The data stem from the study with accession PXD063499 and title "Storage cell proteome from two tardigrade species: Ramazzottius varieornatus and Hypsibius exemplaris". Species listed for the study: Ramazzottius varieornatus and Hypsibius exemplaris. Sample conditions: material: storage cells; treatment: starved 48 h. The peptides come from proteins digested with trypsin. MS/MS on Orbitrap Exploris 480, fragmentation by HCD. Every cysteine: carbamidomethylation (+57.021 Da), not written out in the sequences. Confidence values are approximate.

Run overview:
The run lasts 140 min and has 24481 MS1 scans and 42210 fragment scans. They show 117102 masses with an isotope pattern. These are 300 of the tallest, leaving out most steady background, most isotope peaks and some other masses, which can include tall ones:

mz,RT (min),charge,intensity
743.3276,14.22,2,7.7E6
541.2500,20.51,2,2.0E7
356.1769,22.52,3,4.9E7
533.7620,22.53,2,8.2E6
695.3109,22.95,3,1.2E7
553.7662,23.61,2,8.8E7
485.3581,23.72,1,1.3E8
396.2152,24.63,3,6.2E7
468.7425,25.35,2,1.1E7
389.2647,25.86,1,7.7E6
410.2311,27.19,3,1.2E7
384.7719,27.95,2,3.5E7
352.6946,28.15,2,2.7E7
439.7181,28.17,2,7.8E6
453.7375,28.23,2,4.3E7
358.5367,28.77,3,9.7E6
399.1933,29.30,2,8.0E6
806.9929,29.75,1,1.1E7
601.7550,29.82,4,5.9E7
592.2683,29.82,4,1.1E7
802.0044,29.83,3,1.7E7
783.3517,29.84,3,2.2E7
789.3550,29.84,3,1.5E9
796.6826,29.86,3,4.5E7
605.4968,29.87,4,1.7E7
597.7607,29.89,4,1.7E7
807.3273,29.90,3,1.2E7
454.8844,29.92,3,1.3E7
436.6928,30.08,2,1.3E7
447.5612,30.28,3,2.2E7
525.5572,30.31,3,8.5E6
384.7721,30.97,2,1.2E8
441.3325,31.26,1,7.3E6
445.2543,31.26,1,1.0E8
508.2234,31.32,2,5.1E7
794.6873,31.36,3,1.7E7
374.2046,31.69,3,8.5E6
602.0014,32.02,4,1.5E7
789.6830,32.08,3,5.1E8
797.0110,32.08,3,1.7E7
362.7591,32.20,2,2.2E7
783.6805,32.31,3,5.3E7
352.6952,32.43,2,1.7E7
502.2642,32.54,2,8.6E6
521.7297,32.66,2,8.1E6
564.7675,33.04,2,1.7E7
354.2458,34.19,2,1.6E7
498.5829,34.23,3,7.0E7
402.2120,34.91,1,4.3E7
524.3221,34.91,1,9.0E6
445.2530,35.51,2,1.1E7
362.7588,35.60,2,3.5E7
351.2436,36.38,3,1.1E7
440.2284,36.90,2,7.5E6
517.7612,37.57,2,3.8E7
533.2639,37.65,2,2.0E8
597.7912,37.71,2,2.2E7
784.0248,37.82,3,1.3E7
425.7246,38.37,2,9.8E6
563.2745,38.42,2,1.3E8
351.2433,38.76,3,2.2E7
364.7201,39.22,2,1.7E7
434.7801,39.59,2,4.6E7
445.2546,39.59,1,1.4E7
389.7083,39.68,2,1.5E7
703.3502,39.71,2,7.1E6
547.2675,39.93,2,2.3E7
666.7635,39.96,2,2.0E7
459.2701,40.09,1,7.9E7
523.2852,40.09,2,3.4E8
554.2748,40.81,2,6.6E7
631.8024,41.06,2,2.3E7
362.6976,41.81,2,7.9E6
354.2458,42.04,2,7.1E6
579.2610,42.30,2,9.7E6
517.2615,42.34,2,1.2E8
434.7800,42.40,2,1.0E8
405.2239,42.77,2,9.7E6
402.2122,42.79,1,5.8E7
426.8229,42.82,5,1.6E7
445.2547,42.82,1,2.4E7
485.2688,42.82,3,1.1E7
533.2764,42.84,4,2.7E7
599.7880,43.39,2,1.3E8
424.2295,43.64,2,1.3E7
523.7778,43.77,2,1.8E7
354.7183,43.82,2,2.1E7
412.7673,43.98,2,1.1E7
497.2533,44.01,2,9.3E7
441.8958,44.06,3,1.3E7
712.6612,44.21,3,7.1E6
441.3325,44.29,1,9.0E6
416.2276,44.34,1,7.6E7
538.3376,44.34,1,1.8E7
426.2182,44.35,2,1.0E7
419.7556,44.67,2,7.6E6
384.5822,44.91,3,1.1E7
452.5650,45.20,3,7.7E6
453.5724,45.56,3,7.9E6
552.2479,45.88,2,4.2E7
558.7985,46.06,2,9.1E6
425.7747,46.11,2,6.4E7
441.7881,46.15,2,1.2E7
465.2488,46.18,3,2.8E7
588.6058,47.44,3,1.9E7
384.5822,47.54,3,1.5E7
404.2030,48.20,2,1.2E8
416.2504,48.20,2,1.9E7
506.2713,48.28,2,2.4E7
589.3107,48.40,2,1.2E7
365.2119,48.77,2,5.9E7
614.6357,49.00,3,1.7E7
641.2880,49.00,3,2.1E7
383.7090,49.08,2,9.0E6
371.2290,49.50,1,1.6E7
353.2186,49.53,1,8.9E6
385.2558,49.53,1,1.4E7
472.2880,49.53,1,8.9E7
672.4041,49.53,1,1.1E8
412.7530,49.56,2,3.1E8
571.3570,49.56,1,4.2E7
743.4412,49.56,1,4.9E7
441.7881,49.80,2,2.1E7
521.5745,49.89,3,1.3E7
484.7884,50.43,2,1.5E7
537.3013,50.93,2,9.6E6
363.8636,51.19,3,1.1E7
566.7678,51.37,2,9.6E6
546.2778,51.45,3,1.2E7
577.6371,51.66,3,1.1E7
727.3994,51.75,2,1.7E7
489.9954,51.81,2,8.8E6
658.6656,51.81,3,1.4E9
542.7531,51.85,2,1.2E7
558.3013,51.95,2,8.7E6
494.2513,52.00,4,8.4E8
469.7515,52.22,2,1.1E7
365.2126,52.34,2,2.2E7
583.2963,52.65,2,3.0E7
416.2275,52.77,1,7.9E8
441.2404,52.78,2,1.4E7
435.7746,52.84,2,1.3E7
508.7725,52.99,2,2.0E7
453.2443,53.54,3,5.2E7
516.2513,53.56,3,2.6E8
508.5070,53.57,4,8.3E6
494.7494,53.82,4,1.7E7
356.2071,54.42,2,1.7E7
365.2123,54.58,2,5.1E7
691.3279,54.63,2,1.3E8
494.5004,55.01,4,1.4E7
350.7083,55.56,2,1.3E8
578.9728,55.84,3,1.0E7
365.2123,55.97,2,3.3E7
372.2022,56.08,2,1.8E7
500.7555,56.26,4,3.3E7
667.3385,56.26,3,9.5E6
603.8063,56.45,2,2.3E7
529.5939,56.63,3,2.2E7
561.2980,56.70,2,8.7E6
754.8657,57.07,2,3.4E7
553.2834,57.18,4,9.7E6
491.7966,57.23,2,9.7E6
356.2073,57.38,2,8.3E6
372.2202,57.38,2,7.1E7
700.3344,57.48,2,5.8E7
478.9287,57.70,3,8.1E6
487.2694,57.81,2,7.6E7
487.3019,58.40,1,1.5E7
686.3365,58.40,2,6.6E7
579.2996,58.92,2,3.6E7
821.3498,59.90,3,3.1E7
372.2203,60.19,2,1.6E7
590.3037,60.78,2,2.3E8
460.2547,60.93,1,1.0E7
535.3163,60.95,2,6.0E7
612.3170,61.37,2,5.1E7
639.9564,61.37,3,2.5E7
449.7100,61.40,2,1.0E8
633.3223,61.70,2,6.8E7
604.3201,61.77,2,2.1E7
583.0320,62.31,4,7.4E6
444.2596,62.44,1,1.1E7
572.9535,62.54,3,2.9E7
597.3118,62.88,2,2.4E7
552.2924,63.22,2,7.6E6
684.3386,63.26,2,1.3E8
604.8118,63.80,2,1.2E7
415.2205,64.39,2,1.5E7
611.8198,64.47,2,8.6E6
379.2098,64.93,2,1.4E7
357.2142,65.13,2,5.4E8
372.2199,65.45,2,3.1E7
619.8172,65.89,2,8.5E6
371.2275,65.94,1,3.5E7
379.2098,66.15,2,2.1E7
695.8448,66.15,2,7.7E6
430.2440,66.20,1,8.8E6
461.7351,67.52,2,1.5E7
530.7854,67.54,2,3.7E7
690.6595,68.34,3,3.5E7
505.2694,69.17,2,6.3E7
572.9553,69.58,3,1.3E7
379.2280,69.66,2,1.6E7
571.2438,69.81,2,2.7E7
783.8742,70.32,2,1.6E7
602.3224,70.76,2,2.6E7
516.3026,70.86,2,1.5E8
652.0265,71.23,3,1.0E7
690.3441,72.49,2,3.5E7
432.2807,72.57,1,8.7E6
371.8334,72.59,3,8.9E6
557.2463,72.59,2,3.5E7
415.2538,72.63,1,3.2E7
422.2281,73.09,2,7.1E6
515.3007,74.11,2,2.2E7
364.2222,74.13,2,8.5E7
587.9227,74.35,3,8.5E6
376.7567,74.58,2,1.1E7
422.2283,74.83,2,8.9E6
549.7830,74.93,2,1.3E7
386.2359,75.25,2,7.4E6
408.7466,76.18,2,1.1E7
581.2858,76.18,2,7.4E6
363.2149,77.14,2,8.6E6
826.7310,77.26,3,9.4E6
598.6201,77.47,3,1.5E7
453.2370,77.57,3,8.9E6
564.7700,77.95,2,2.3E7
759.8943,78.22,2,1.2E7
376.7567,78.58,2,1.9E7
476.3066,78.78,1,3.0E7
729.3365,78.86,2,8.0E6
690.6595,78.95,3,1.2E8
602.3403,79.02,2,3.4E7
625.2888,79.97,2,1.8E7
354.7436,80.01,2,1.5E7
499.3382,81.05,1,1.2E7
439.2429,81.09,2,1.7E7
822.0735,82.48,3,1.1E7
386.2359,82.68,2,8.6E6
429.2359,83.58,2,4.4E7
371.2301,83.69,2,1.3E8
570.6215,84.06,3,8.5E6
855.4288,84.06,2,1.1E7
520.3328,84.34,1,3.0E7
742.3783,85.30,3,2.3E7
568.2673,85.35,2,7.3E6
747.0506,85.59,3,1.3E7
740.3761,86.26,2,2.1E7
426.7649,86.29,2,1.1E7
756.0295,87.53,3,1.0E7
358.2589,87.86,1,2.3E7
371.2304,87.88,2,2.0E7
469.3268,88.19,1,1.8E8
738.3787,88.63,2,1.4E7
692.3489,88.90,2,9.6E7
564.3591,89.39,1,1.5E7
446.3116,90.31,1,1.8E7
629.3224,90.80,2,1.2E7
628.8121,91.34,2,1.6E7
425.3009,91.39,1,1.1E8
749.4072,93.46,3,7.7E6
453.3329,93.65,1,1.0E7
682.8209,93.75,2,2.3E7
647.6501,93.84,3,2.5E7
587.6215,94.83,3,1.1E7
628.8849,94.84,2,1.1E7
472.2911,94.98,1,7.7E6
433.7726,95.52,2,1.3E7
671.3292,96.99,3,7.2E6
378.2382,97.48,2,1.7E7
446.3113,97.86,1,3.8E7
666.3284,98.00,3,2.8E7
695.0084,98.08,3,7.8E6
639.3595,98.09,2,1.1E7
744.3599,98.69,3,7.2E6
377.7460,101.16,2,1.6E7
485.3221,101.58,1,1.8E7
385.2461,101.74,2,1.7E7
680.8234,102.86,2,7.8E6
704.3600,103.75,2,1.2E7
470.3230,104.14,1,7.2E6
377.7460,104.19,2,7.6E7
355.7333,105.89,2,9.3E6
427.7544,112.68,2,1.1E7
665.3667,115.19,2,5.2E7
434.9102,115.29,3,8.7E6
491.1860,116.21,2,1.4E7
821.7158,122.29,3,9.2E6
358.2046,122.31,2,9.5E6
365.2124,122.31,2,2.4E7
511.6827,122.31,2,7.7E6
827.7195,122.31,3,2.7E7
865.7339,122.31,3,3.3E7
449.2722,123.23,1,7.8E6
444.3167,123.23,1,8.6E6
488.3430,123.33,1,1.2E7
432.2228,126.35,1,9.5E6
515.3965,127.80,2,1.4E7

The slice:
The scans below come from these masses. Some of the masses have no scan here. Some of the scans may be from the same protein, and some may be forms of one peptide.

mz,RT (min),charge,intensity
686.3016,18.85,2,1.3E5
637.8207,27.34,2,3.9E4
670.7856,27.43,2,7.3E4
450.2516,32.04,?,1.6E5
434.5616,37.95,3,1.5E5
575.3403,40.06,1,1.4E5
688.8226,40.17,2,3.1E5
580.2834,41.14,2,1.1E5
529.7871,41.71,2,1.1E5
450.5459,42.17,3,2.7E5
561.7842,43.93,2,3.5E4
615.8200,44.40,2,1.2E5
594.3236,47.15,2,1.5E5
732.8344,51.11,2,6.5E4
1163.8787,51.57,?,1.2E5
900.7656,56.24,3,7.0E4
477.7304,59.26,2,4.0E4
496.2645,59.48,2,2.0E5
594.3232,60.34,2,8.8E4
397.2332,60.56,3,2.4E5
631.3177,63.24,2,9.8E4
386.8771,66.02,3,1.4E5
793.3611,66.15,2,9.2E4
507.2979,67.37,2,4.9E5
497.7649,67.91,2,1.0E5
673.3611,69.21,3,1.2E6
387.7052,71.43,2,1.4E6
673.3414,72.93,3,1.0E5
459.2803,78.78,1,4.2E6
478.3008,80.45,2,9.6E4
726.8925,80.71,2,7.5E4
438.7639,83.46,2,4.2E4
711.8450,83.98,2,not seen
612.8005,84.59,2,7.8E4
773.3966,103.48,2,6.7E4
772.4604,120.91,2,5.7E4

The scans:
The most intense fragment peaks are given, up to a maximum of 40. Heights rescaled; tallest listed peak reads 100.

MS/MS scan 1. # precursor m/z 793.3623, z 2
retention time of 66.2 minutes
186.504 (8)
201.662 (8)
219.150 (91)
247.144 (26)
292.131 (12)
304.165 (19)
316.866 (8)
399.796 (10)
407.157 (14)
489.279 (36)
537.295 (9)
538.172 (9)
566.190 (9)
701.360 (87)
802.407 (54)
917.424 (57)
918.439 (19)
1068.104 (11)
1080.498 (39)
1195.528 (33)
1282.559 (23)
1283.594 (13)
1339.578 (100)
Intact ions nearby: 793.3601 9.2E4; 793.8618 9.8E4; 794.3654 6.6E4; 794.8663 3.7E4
Rank 1: VFGSDYDTPDGTGVR
Conf.: 99%
Alternative assignments: none in contention
From: UDP-glucose 4-epimerase (BV898_11189, A0A1W0WHS7)
Fragment annotation:
1339.578,y13
219.150,a2
701.360,y7
917.424,y9
802.407,y8
1080.498,y10
489.279,y5
1195.528,y11
247.144,b2
1282.559,y12
304.165,b3
407.157,int(FGSD)
292.131,int(FGS)

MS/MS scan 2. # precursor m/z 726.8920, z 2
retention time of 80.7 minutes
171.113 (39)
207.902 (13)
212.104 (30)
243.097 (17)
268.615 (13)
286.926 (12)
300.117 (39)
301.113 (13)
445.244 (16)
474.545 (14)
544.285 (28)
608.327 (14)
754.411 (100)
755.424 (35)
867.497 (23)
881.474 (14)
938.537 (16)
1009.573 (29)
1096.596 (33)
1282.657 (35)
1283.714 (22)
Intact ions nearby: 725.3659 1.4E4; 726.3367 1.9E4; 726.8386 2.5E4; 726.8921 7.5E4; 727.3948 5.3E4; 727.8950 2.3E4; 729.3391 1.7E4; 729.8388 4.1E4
Rank 1: AVGESAAIPLAYYK
Conf.: 99%
Alternative assignments: none in contention
From: UDP-glucose 4-epimerase (BV898_11189, A0A1W0WHS7)
Fragment annotation:
754.411,y6
171.113,b2
1282.657,y12
1096.596,y10
1009.573,y9
544.285,y4
867.497,y7
938.537,y8
445.244,int(PLAY)

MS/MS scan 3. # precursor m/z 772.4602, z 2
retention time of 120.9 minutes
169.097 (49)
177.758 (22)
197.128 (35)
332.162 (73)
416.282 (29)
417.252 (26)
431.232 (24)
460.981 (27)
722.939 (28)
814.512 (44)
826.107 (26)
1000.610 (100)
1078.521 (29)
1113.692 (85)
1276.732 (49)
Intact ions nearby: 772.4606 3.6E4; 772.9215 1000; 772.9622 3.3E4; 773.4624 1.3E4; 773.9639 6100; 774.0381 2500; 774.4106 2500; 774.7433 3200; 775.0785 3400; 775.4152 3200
Rank 1: VPAYLSVVDIAGLVK
Conf.: 90%
Alternative assignments: none in contention
From: Obg-like ATPase 1 (BV898_06579, A0A1W0WVW6)
Fragment annotation:
1000.610,y10
1113.692,y11
332.162,int(PAY)
1276.732,y12
169.097,int(PA)
814.512,y8
197.128,b2
416.282,y4
431.232,b4

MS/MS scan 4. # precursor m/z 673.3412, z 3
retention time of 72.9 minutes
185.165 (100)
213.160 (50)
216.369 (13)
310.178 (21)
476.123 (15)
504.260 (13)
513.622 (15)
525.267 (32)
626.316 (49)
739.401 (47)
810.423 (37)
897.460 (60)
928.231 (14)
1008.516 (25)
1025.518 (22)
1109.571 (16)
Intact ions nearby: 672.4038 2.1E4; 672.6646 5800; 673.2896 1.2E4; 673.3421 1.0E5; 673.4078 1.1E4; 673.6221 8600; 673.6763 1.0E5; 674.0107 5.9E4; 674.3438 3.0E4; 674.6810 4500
Rank 1: LVTADGTYATQSALTSQYK
Conf.: 90%
Alternative assignments: none in contention
From: Coatomer subunit beta (BV898_08140, A0A1W0WRL0)
Fragment annotation:
185.165,a2
897.460,y8
213.160,b2
626.316,y5
739.401,y6
810.423,y7
525.267,y4
1008.516,y9-NH3
1025.518,y9
310.178,y2
504.260,y9-H2O++

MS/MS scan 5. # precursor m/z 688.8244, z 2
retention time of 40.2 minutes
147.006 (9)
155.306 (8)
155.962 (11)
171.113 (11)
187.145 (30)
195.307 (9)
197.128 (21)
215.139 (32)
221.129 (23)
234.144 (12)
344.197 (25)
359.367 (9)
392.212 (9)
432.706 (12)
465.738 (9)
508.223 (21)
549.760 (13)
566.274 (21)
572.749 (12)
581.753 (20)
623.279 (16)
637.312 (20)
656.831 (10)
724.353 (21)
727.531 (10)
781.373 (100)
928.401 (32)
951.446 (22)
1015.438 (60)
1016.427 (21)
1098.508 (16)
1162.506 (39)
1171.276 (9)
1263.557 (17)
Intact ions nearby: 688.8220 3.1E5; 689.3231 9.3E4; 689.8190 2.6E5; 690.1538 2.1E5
Rank 1: ITFSM[Oxidation]GSASSSASK
Conf.: 99%
Alternative assignments: none in contention
From: UPAR/Ly6 domain-containing protein (BV898_12544, A0A1W0WDE3)
Fragment annotation:
781.373,y9
1015.438,y11
1162.506,y12
928.401,y10
215.139,b2
187.145,a2
344.197,b3-H2O
197.128,b2-H2O
508.223,y11++
724.353,y8
566.274,y6
581.753,y12++
637.312,y7
1263.557,y13
1098.508,y12-CH4SO
623.279,y13-H2O++
549.760,y12-CH4SO++
234.144,y2
572.749,y12-H2O++
392.212,y4

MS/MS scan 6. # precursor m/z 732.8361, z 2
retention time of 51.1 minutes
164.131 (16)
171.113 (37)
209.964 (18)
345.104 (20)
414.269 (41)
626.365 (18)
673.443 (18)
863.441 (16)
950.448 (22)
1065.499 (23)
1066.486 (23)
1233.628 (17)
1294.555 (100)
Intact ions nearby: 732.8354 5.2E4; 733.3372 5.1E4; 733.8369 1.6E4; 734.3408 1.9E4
Rank 1: AVGGDDSDNGYGPIK
Conf.: 90%
Alternative assignments: none in contention
From: UPAR/Ly6 domain-containing protein (BV898_12544, A0A1W0WDE3)
Fragment annotation:
1294.555,y13
414.269,y4
171.113,b2
1065.499,y10
950.448,y9
345.104,int(GGDD)
863.441,y8

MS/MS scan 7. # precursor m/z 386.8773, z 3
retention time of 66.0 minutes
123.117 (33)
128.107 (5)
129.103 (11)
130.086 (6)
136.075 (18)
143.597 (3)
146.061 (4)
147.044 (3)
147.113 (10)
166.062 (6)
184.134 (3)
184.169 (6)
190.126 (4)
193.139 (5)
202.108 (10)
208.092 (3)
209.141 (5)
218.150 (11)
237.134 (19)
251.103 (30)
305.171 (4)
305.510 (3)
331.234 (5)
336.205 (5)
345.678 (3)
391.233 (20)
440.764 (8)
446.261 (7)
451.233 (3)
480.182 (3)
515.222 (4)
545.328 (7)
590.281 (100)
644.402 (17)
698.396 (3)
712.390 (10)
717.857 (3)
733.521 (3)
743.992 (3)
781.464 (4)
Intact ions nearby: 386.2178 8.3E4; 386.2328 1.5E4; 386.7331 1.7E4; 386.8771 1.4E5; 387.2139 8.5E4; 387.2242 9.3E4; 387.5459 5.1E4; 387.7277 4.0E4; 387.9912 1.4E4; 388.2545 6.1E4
Rank 1: DYVHVVDLAK
Conf.: 99%
Alternative assignments: none in contention
From: UDP-glucose 4-epimerase (BV898_11189, A0A1W0WHS7)
Fragment annotation:
251.103,a2
391.233,y7++
136.075,imm Y
644.402,y6
129.103,y1-H2O
218.150,y2
147.113,y1
440.764,y8++
446.261,y4
545.328,y5
130.086,y1-NH3
336.205,int(VHV)
331.234,y3
781.464,y7
515.222,b4
451.233,int(HVVD)

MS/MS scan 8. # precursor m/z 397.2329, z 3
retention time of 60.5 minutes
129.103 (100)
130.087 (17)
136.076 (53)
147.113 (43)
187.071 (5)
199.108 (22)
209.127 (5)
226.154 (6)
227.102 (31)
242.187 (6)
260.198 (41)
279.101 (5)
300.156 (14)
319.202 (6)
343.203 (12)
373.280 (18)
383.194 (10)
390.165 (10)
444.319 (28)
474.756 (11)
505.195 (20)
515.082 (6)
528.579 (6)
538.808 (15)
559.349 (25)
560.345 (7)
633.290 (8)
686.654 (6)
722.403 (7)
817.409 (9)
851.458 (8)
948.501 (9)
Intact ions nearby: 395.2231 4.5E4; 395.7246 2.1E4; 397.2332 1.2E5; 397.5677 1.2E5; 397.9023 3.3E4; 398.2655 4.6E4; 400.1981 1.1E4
Rank 1: LKPEYDALLK
Conf.: 99%
Alternative assignments: none in contention
From: Obg-like ATPase 1 (BV898_06579, A0A1W0WVW6)
Fragment annotation:
129.103,y1-H2O
136.076,imm Y
147.113,y1
260.198,y2
227.102,int(PE)
444.319,y4
559.349,y5
199.108,int(PE-CO)
505.195,int(PEYD)
373.280,y3
130.087,y1-NH3
538.808,y9++
300.156,int(DAL)
474.756,y8++
390.165,int(PEY)
948.501,y8
817.409,b7
851.458,y7
722.403,y6
242.187,b2
226.154,int(KP)
187.071,int(DA)

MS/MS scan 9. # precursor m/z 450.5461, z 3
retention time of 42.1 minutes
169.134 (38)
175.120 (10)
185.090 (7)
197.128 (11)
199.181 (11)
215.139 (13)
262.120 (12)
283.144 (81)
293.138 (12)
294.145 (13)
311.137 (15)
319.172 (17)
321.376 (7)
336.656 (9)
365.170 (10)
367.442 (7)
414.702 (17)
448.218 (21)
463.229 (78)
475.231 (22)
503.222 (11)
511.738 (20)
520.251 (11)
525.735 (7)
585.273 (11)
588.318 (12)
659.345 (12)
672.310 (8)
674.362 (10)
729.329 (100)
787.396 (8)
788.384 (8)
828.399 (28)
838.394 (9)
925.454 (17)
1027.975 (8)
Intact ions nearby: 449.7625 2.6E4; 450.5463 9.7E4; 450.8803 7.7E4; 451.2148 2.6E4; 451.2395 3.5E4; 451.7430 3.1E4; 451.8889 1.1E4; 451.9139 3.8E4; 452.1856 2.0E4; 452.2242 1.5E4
Rank 1: YFNPVGSHESGR
Conf.: 99%
Alternative assignments: none in contention
From: UDP-glucose 4-epimerase (BV898_11189, A0A1W0WHS7)
Fragment annotation:
729.329,y7
283.144,a2
463.229,y9++
169.134,int(PV-CO)
828.399,y8
448.218,y4
511.738,y10-NH3++
414.702,y8++
925.454,y9
319.172,y3
311.137,b2
262.120,int(FN)
293.138,y5++
520.251,y10++
585.273,y5
197.128,int(PV)
365.170,y7++
175.120,y1
336.656,y6++
672.310,y6

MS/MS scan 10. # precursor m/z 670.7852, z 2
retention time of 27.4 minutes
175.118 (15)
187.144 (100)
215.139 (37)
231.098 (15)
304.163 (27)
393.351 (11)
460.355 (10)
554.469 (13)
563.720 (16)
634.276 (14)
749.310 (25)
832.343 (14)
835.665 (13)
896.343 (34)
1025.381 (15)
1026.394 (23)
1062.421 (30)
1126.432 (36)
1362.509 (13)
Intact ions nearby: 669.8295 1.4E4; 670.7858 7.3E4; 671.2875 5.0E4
Rank 1: TLTEM[Oxidation]DSQDER
Conf.: 99%
Alternative assignments: none in contention
From: Coatomer subunit delta (BV898_07217, A0A1W0WUA3)
Fragment annotation:
187.144,a2
215.139,b2
1126.432,y9
896.343,y7
304.163,y2
749.310,y6
563.720,y9++
1025.381,y8
231.098,int(TE)
175.118,y1
634.276,y5
832.343,y7-CH4SO

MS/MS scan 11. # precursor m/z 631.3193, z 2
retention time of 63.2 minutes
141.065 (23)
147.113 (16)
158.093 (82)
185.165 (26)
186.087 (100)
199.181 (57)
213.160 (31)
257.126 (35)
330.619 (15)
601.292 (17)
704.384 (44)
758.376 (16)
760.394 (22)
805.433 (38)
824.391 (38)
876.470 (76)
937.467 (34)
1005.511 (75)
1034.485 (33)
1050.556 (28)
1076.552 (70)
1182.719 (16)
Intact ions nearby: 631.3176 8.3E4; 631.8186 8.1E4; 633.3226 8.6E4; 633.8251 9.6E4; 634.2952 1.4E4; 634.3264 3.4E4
Rank 1: NAAEATLEDVTK
Conf.: 98%
Alternative assignments: none in contention
From: Uncharacterized protein (BV898_14938, A0A9X6RK89)
Fragment annotation:
186.087,b2
158.093,a2
876.470,y8
1005.511,y9
1076.552,y10
704.384,y6
805.433,y7
257.126,b3
147.113,y1

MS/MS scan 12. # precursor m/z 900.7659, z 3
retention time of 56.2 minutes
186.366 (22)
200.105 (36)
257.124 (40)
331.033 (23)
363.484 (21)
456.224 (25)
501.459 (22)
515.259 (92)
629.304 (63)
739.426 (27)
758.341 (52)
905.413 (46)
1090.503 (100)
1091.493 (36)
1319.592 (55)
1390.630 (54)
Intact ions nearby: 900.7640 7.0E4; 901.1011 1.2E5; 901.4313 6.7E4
Rank 1: AQQQQTLQQQQAGTAGQFENPQDR
Conf.: 90%
Alternative assignments: none in contention
From: Protein ERGIC-53 (BV898_10834, A0A1W0WII8)
Fragment annotation:
1090.503,y9
515.259,y4
629.304,y5
1319.592,y12
1390.630,y13
758.341,y6
905.413,y7
257.124,int(QQ)
200.105,b2
456.224,b4

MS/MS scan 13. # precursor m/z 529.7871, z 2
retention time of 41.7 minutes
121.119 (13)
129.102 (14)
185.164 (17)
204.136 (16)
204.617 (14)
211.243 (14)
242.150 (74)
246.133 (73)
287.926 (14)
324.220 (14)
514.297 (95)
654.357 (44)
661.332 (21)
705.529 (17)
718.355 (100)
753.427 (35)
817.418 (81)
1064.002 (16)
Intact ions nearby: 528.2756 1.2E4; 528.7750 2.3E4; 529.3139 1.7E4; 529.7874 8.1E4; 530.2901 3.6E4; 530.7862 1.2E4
Rank 1: AGIVGM[Oxidation]PNVGK
Conf.: 99%
Alternative assignments: none in contention
From: Obg-like ATPase 1 (BV898_06579, A0A1W0WVW6)
Fragment annotation:
718.355,y7
514.297,y5
817.418,y8
242.150,b3
654.357,y7-CH4SO
753.427,y8-CH4SO
661.332,y6
204.136,y2
129.102,y1-H2O

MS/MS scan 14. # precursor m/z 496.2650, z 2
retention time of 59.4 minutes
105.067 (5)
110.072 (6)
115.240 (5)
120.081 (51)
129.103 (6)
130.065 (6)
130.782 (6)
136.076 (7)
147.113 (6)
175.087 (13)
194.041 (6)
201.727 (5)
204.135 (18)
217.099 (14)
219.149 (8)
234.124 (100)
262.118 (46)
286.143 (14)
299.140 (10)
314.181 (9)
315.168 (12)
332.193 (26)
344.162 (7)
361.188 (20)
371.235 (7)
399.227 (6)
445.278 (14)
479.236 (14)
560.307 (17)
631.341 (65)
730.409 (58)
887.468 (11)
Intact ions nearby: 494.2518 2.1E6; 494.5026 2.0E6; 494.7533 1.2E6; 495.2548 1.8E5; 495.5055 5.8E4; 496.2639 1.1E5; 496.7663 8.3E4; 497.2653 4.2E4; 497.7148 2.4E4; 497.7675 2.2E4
Rank 1: NFVADIQGK
Conf.: 99%
Alternative assignments: none in contention
From: Protein ERGIC-53 (BV898_10834, A0A1W0WII8)
Fragment annotation:
234.124,a2
631.341,y6
730.409,y7
120.081,imm F
262.118,b2
332.193,y3
361.188,b3
204.135,y2
560.307,y5
286.143,int(VAD)
445.278,y4
315.168,y3-NH3
314.181,y3-H2O
344.162,b3-NH3
129.103,y1-H2O
147.113,y1
399.227,int(VADI)

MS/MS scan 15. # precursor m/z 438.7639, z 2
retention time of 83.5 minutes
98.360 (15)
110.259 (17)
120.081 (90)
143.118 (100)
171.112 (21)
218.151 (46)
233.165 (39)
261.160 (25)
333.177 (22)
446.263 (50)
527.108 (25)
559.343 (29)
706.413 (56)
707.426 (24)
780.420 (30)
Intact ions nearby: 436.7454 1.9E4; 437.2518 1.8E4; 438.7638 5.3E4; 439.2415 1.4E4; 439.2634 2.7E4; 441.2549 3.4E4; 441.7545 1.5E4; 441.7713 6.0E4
Rank 1: GLFIIDAK
Conf.: 99%
Alternative assignments: none in contention
From: thioredoxin-dependent peroxiredoxin (BV898_04482, A0A1W0X2C2)
Fragment annotation:
143.118,a2
120.081,imm F
706.413,y6
446.263,y4
218.151,y2
233.165,int(LF-CO)
559.343,y5
261.160,int(LF)
333.177,y3
171.112,b2

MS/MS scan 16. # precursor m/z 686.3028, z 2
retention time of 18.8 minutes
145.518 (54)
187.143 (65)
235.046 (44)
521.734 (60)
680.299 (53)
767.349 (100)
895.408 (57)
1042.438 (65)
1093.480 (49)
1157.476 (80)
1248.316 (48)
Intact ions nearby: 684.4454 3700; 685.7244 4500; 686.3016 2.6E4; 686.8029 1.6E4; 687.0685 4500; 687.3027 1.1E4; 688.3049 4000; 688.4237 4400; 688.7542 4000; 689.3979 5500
Rank 1: LTDM[Oxidation]QSTSSEEK
Conf.: 90%
Alternative assignments: none in contention
From: Uncharacterized protein (BV898_16068, A0A9X6NF58)
Fragment annotation:
767.349,y7
1157.476,y10
1042.438,y9
187.143,a2
521.734,y9++
895.408,y8
1093.480,y10-CH4SO

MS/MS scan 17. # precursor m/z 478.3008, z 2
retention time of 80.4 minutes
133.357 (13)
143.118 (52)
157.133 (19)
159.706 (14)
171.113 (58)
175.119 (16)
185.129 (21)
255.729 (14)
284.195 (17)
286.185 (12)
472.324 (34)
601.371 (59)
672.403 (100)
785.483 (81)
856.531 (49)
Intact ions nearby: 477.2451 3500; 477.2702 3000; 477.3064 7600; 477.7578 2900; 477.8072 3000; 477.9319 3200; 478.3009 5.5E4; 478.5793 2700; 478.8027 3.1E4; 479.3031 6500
Rank 1: VALAELALR
Conf.: 99%
Alternative assignments: none in contention
From: ATP-binding cassette sub-family F member 1 (BV898_15815, A0A9X6NDV3)
Fragment annotation:
672.403,y6
785.483,y7
601.371,y5
171.113,b2
143.118,a2
856.531,y8
472.324,y4
185.129,int(AL)
157.133,int(AL-CO)
284.195,b3
175.119,y1

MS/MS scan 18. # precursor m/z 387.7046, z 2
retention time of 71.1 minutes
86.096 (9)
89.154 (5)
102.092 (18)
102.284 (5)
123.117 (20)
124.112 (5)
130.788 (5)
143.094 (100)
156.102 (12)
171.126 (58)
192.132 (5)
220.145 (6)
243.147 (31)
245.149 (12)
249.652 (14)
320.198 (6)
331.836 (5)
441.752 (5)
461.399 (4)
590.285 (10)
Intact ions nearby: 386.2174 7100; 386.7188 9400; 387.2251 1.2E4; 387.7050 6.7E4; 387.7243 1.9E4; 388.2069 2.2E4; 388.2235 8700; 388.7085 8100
Rank 1: no peptide assigned

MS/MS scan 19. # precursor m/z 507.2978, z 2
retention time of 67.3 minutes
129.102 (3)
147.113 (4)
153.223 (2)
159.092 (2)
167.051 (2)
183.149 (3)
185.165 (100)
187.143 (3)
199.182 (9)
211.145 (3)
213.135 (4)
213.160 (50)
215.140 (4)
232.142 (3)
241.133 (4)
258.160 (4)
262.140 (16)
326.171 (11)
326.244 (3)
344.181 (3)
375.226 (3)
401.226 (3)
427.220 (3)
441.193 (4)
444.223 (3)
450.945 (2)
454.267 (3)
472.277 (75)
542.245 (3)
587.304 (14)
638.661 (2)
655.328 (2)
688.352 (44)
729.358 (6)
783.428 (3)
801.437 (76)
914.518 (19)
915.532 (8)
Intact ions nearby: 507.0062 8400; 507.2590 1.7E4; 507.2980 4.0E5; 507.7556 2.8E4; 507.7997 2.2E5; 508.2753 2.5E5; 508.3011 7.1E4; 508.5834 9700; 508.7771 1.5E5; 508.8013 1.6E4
Rank 1: VLITDPIDK
Conf.: 99%
Alternative assignments: none in contention
From: D-3-phosphoglycerate dehydrogenase (BV898_05676, A0A1W0WYV6)
Fragment annotation:
185.165,a2
801.437,y7
472.277,y4
213.160,b2
688.352,y6
914.518,y8
262.140,y2
587.304,y5
326.171,int(DPI)
147.113,y1
215.140,int(IT)
375.226,y3
454.267,y4-H2O
187.143,int(IT-CO)
129.102,y1-H2O
183.149,int(PI-CO)
427.220,int(ITDP)
783.428,y7-H2O
326.244,b3
211.145,int(PI)
401.226,y7++

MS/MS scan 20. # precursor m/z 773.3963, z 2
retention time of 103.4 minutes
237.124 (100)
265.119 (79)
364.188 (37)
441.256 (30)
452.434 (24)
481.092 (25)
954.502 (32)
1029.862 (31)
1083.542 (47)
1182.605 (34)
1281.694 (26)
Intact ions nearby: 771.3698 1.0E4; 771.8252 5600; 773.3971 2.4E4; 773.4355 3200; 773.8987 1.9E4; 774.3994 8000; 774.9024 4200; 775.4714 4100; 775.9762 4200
Rank 1: TYVVEDGDIIFFK
Conf.: 90%
Alternative assignments: none in contention
From: Obg-like ATPase 1 (BV898_06579, A0A1W0WVW6)
Fragment annotation:
237.124,a2
265.119,b2
1083.542,y9
364.188,b3
1182.605,y10
954.502,y8
441.256,y3
1281.694,y11

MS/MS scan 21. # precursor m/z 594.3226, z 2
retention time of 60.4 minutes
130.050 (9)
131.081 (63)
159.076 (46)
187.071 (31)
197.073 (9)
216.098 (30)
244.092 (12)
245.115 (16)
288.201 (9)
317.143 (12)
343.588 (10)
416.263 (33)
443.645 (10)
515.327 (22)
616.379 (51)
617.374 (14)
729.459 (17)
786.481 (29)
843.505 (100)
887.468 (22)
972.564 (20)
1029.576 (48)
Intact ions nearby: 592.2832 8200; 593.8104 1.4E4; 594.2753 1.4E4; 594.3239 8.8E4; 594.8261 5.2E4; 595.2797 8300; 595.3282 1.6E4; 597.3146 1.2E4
Rank 1: SAGEGGLTVGALR
Conf.: 99%
Alternative assignments: none in contention
From: Amidase domain-containing protein (BV898_07379, A0A1W0WTT4)
Fragment annotation:
843.505,y9
131.081,a2
616.379,y6
1029.576,y11
159.076,b2
416.263,y4
187.071,int(GE)
216.098,b3
786.481,y8
515.327,y5
972.564,y10
729.459,y7
244.092,int(GEG)
288.201,y2

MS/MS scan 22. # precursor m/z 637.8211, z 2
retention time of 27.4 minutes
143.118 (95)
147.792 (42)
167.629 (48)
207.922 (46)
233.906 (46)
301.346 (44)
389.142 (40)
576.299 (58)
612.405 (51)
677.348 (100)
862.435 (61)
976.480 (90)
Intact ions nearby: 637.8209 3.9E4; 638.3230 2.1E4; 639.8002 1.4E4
Rank 1: GLQNGQTGSVEGK
Conf.: 90%
Alternative assignments: none in contention
From: Synaptic vesicle membrane protein VAT-1-like protein-like (BV898_15119, A0A9X6NCD5)
Fragment annotation:
677.348,y7
143.118,a2
976.480,y10
862.435,y9
576.299,y6

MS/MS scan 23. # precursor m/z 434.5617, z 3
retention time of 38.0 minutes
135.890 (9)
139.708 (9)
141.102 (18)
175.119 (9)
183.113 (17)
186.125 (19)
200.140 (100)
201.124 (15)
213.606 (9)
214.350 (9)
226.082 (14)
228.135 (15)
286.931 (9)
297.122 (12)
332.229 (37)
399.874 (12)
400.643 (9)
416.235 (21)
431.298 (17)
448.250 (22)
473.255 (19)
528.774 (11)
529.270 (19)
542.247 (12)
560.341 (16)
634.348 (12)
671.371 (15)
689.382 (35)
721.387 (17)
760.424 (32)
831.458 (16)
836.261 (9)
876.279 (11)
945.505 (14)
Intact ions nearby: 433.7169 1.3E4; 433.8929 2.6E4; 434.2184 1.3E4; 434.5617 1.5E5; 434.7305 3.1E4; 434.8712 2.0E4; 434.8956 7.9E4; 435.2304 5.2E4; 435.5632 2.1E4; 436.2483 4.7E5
Rank 1: NIENAAEEVGKK
Conf.: 99%
Alternative assignments: none in contention
From: Uncharacterized protein (BV898_14938, A0A9X6RK89)
Fragment annotation:
200.140,a2
332.229,y3
689.382,y6
760.424,y7
416.235,y8++
473.255,y9++
186.125,int(GK)
529.270,y10-NH3++
431.298,y4
560.341,y5
831.458,y8
671.371,y6-H2O
228.135,b2
945.505,y9
528.774,y10-H2O++

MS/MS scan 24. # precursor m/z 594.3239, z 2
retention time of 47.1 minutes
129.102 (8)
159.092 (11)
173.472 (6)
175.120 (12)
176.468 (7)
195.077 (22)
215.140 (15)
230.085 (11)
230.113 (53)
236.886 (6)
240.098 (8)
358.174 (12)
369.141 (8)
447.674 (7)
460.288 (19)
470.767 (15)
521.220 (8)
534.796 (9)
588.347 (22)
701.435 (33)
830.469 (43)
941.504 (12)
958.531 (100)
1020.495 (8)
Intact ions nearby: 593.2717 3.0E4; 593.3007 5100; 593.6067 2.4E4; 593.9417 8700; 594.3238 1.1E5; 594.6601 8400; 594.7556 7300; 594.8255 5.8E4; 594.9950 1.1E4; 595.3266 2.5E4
Rank 1: TQQELQTALR
Conf.: 99%
Alternative assignments: none in contention
From: Protein ERGIC-53 (BV898_10834, A0A1W0WII8)
Fragment annotation:
958.531,y8
230.113,b2
830.469,y7
701.435,y6
588.347,y5
460.288,y4
470.767,y8-H2O++
358.174,b3
175.120,y1
941.504,y8-NH3
534.796,y9-H2O++

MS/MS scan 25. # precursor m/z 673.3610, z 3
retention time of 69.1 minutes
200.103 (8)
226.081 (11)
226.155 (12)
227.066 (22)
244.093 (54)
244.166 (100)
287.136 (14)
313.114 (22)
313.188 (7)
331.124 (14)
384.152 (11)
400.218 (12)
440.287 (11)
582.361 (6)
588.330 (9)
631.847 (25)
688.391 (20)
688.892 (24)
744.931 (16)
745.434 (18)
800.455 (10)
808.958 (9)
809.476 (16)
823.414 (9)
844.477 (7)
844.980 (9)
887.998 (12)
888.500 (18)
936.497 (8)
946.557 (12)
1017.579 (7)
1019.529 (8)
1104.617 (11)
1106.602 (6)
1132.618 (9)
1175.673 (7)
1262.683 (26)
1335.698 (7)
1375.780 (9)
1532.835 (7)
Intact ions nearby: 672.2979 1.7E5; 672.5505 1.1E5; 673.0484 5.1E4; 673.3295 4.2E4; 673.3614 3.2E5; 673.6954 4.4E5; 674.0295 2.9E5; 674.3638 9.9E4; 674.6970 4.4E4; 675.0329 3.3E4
Rank 1: DQSAQLISASAHQVAAPVPK
Conf.: 99%
Alternative assignments: none in contention
From: UPAR/Ly6 domain-containing protein (BV898_12544, A0A1W0WDE3)
Fragment annotation:
244.166,y2
244.093,b2
1262.683,y13
631.847,y13++
688.892,y14++ isotope
227.066,b2-NH3
313.114,b3-H2O
688.391,y14++
745.434,y15++ isotope
888.500,y18++ isotope
744.931,y15++
809.476,y8
287.136,int(QSA)
331.124,b3
226.155,y2-H2O
946.557,y9
400.218,int(SAQL)
887.998,y18++
1104.617,y11
384.152,b4-H2O
440.287,y4
226.081,b2-H2O
800.455,y16-NH3++
808.958,y16++
1375.780,y14
844.980,y17++ isotope
588.330,y12++
936.497,b19++
200.103,int(AQ)
844.477,y17++
1017.579,y10
313.188,int(AQL)
582.361,y6

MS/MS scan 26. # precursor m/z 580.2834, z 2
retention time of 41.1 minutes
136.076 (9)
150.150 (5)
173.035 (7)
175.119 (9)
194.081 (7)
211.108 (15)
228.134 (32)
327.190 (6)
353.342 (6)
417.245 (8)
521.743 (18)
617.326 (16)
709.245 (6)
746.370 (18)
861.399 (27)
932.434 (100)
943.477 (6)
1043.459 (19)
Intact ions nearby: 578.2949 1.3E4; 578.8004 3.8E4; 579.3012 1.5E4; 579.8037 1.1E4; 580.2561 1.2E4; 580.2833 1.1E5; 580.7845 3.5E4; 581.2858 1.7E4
Rank 1: VQADEAELER
Conf.: 99%
Alternative assignments: none in contention
From: 3-oxoacyl-[acyl-carrier-protein] synthase (BV898_03958, A0A1W0X3P8)
Fragment annotation:
932.434,y8
228.134,b2
861.399,y7
1043.459,y9-NH3
746.370,y6
521.743,y9-H2O++
617.326,y5
211.108,b2-NH3
175.119,y1
417.245,y3

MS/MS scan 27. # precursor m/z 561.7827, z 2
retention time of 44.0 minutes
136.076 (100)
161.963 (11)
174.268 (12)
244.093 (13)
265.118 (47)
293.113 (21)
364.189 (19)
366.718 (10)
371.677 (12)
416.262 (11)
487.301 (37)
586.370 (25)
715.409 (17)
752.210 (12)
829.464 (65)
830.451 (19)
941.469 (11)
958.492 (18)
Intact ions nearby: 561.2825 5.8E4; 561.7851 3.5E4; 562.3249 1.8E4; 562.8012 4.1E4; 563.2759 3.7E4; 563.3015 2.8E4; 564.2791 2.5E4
Rank 1: none found

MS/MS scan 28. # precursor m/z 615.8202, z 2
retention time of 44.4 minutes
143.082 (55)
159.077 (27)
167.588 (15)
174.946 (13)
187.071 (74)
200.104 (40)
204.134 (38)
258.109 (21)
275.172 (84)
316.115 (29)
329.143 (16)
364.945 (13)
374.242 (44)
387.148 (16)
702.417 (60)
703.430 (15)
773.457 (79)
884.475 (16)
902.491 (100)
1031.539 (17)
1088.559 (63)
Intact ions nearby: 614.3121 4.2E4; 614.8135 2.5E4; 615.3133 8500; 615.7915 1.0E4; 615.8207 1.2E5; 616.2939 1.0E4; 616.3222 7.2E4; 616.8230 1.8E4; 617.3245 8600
Rank 1: AAGEEATNIVAGK
Conf.: 99%
Alternative assignments: none in contention
From: Uncharacterized protein (BV898_14938, A0A9X6RK89)
Fragment annotation:
902.491,y9
275.172,y3
773.457,y8
187.071,int(GE)
1088.559,y11
702.417,y7
143.082,b2
374.242,y4
200.104,b3
204.134,y2
316.115,int(GEE)
159.077,int(GE-CO)
258.109,int(AGE)
1031.539,y10
329.143,b4
884.475,y9-H2O

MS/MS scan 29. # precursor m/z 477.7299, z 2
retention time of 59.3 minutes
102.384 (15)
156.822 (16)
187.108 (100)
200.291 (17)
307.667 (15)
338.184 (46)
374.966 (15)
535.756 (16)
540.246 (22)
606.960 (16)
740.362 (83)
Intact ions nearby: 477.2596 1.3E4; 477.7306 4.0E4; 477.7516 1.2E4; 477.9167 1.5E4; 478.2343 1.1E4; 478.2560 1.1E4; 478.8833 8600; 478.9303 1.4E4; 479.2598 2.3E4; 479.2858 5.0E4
Rank 1: DVSLSDYR
Conf.: 90%
Alternative assignments: none in contention
From: thioredoxin-dependent peroxiredoxin (BV898_04482, A0A1W0X2C2)
Fragment annotation:
187.108,a2
740.362,y6
338.184,y2
540.246,y4

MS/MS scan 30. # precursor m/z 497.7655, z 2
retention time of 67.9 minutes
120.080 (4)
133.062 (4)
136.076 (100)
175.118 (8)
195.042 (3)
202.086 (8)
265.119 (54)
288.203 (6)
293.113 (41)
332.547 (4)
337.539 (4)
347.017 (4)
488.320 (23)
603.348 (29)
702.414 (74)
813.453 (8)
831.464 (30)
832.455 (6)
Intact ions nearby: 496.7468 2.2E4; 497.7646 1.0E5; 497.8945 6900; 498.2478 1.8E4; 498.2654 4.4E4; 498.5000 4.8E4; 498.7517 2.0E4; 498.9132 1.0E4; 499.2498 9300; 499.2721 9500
Rank 1: YEVDTVLR
Conf.: 85%
Alternative assignments: none in contention
Fragment annotation:
136.076,imm Y
702.414,y6
265.119,a2
293.113,b2
831.464,y7
603.348,y5
488.320,y4
813.453,y7-H2O
175.118,y1
288.203,y2

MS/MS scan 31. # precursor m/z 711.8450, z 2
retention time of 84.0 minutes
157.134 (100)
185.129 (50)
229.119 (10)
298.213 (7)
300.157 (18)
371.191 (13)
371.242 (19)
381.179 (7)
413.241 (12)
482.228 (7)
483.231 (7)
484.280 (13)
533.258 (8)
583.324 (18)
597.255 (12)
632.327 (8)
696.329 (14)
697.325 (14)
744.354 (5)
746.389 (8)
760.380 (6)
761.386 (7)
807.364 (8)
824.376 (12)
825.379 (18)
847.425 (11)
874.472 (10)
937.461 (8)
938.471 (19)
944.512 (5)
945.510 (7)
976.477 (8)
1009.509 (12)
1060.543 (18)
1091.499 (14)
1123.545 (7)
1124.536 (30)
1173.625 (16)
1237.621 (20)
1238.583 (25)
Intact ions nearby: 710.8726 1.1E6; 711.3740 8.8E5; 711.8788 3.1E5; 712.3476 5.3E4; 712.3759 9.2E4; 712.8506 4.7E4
Rank 1: AIFDETYPDPVR
Conf.: 90%
Alternative assignments: none in contention
From: Alanine--tRNA ligase (RvY_15107-1, A0A1D1W0P8, Ramazzottius varieornatus)
Fragment annotation:
157.134,a2
185.129,b2
1238.583,y10
371.242,y3
583.324,y5
1091.499,y9
847.425,y7
976.477,y8
746.389,y6

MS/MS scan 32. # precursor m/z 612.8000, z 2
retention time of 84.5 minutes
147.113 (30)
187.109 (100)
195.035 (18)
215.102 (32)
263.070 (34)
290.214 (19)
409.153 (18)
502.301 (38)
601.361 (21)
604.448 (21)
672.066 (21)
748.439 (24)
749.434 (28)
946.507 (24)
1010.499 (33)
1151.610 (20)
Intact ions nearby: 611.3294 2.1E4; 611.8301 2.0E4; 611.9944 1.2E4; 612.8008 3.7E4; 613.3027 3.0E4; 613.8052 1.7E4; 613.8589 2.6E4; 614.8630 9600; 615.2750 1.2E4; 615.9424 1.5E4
Rank 1: DVDM[Oxidation]FVNQLK
Conf.: 90%
Alternative assignments: none in contention
From: Coatomer subunit delta (BV898_07217, A0A1W0WUA3)
Fragment annotation:
187.109,a2
502.301,y4
263.070,int(DM[Oxidation])
1010.499,y8
215.102,b2
147.113,y1
748.439,y6
946.507,y8-CH4SO
601.361,y5

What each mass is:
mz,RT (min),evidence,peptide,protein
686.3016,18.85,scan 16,LTDM[Oxidation]QSTSSEEK,Uncharacterized protein (A0A9X6NF58)
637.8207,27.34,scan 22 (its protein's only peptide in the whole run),GLQNGQTGSVEGK,Synaptic vesicle membrane protein VAT-1-like protein-like (A0A9X6NCD5) (rests on one peptide)
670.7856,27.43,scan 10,TLTEM[Oxidation]DSQDER,Coatomer subunit delta (A0A1W0WUA3)
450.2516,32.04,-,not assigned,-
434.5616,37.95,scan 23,NIENAAEEVGKK,Uncharacterized protein (A0A9X6RK89)
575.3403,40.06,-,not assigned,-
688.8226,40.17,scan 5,ITFSM[Oxidation]GSASSSASK,UPAR/Ly6 domain-containing protein (A0A1W0WDE3)
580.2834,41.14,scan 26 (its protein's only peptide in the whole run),VQADEAELER,3-oxoacyl-[acyl-carrier-protein] synthase (A0A1W0X3P8) (rests on one peptide)
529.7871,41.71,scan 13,AGIVGM[Oxidation]PNVGK,Obg-like ATPase 1 (A0A1W0WVW6)
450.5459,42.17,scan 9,YFNPVGSHESGR,UDP-glucose 4-epimerase (A0A1W0WHS7)
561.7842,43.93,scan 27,not assigned,-
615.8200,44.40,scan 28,AAGEEATNIVAGK,Uncharacterized protein (A0A9X6RK89)
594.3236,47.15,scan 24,TQQELQTALR,Protein ERGIC-53 (A0A1W0WII8)
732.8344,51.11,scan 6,AVGGDDSDNGYGPIK,UPAR/Ly6 domain-containing protein (A0A1W0WDE3)
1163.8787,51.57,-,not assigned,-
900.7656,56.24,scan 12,AQQQQTLQQQQAGTAGQFENPQDR,Protein ERGIC-53 (A0A1W0WII8)
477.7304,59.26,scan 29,DVSLSDYR,thioredoxin-dependent peroxiredoxin (A0A1W0X2C2)
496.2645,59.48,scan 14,NFVADIQGK,Protein ERGIC-53 (A0A1W0WII8)
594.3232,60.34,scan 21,SAGEGGLTVGALR,Amidase domain-containing protein (A0A1W0WTT4)
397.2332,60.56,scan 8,LKPEYDALLK,Obg-like ATPase 1 (A0A1W0WVW6)
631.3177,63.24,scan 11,NAAEATLEDVTK,Uncharacterized protein (A0A9X6RK89)
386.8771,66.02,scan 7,DYVHVVDLAK,UDP-glucose 4-epimerase (A0A1W0WHS7)
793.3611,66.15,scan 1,VFGSDYDTPDGTGVR,UDP-glucose 4-epimerase (A0A1W0WHS7)
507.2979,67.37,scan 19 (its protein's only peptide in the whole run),VLITDPIDK,D-3-phosphoglycerate dehydrogenase (A0A1W0WYV6) (rests on one peptide)
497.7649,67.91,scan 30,YEVDTVLR,-
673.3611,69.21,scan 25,DQSAQLISASAHQVAAPVPK,UPAR/Ly6 domain-containing protein (A0A1W0WDE3)
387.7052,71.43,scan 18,not assigned,-
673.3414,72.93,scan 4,LVTADGTYATQSALTSQYK,Coatomer subunit beta (A0A1W0WRL0)
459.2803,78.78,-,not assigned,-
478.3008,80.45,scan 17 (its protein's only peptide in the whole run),VALAELALR,ATP-binding cassette sub-family F member 1 (A0A9X6NDV3) (rests on one peptide)
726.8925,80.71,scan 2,AVGESAAIPLAYYK,UDP-glucose 4-epimerase (A0A1W0WHS7)
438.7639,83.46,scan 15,GLFIIDAK,thioredoxin-dependent peroxiredoxin (A0A1W0X2C2)
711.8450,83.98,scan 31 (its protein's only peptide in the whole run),AIFDETYPDPVR,Alanine--tRNA ligase (A0A1D1W0P8) (rests on one peptide)
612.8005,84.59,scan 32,DVDM[Oxidation]FVNQLK,Coatomer subunit delta (A0A1W0WUA3)
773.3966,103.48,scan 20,TYVVEDGDIIFFK,Obg-like ATPase 1 (A0A1W0WVW6)
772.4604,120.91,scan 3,VPAYLSVVDIAGLVK,Obg-like ATPase 1 (A0A1W0WVW6)

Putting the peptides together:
- Scans 1, 2, 7 and 9: 4 peptides of UDP-glucose 4-epimerase (BV898_11189, A0A1W0WHS7). These scans cover residues 100-113, 193-204 and 233-257 of its 356 residues.
- Scans 3, 8, 13 and 20: 4 peptides of Obg-like ATPase 1 (BV898_06579, A0A1W0WVW6). These scans cover residues 93-103, 152-166, 247-256 and 441-453 of its 1000 residues.
- Scans 5, 6 and 25: 3 peptides of UPAR/Ly6 domain-containing protein (BV898_12544, A0A1W0WDE3). These scans cover residues 125-138, 198-217 and 542-556 of its 619 residues.
- Scans 10 and 32: 2 peptides of Coatomer subunit delta (BV898_07217, A0A1W0WUA3). These scans cover residues 132-142 and 231-240 of its 509 residues.
- Scans 11, 23 and 28: 3 peptides of Uncharacterized protein (BV898_14938, A0A9X6RK89). These scans cover residues 128-140, 198-209 and 230-241 of its 347 residues.
- Scans 12, 14 and 24: 3 peptides of Protein ERGIC-53 (BV898_10834, A0A1W0WII8). These scans cover residues 296-319, 397-406 and 410-418 of its 511 residues.
- Scans 15 and 29: 2 peptides of thioredoxin-dependent peroxiredoxin (BV898_04482, A0A1W0X2C2). These scans cover residues 73-80 and 174-181 of its 249 residues.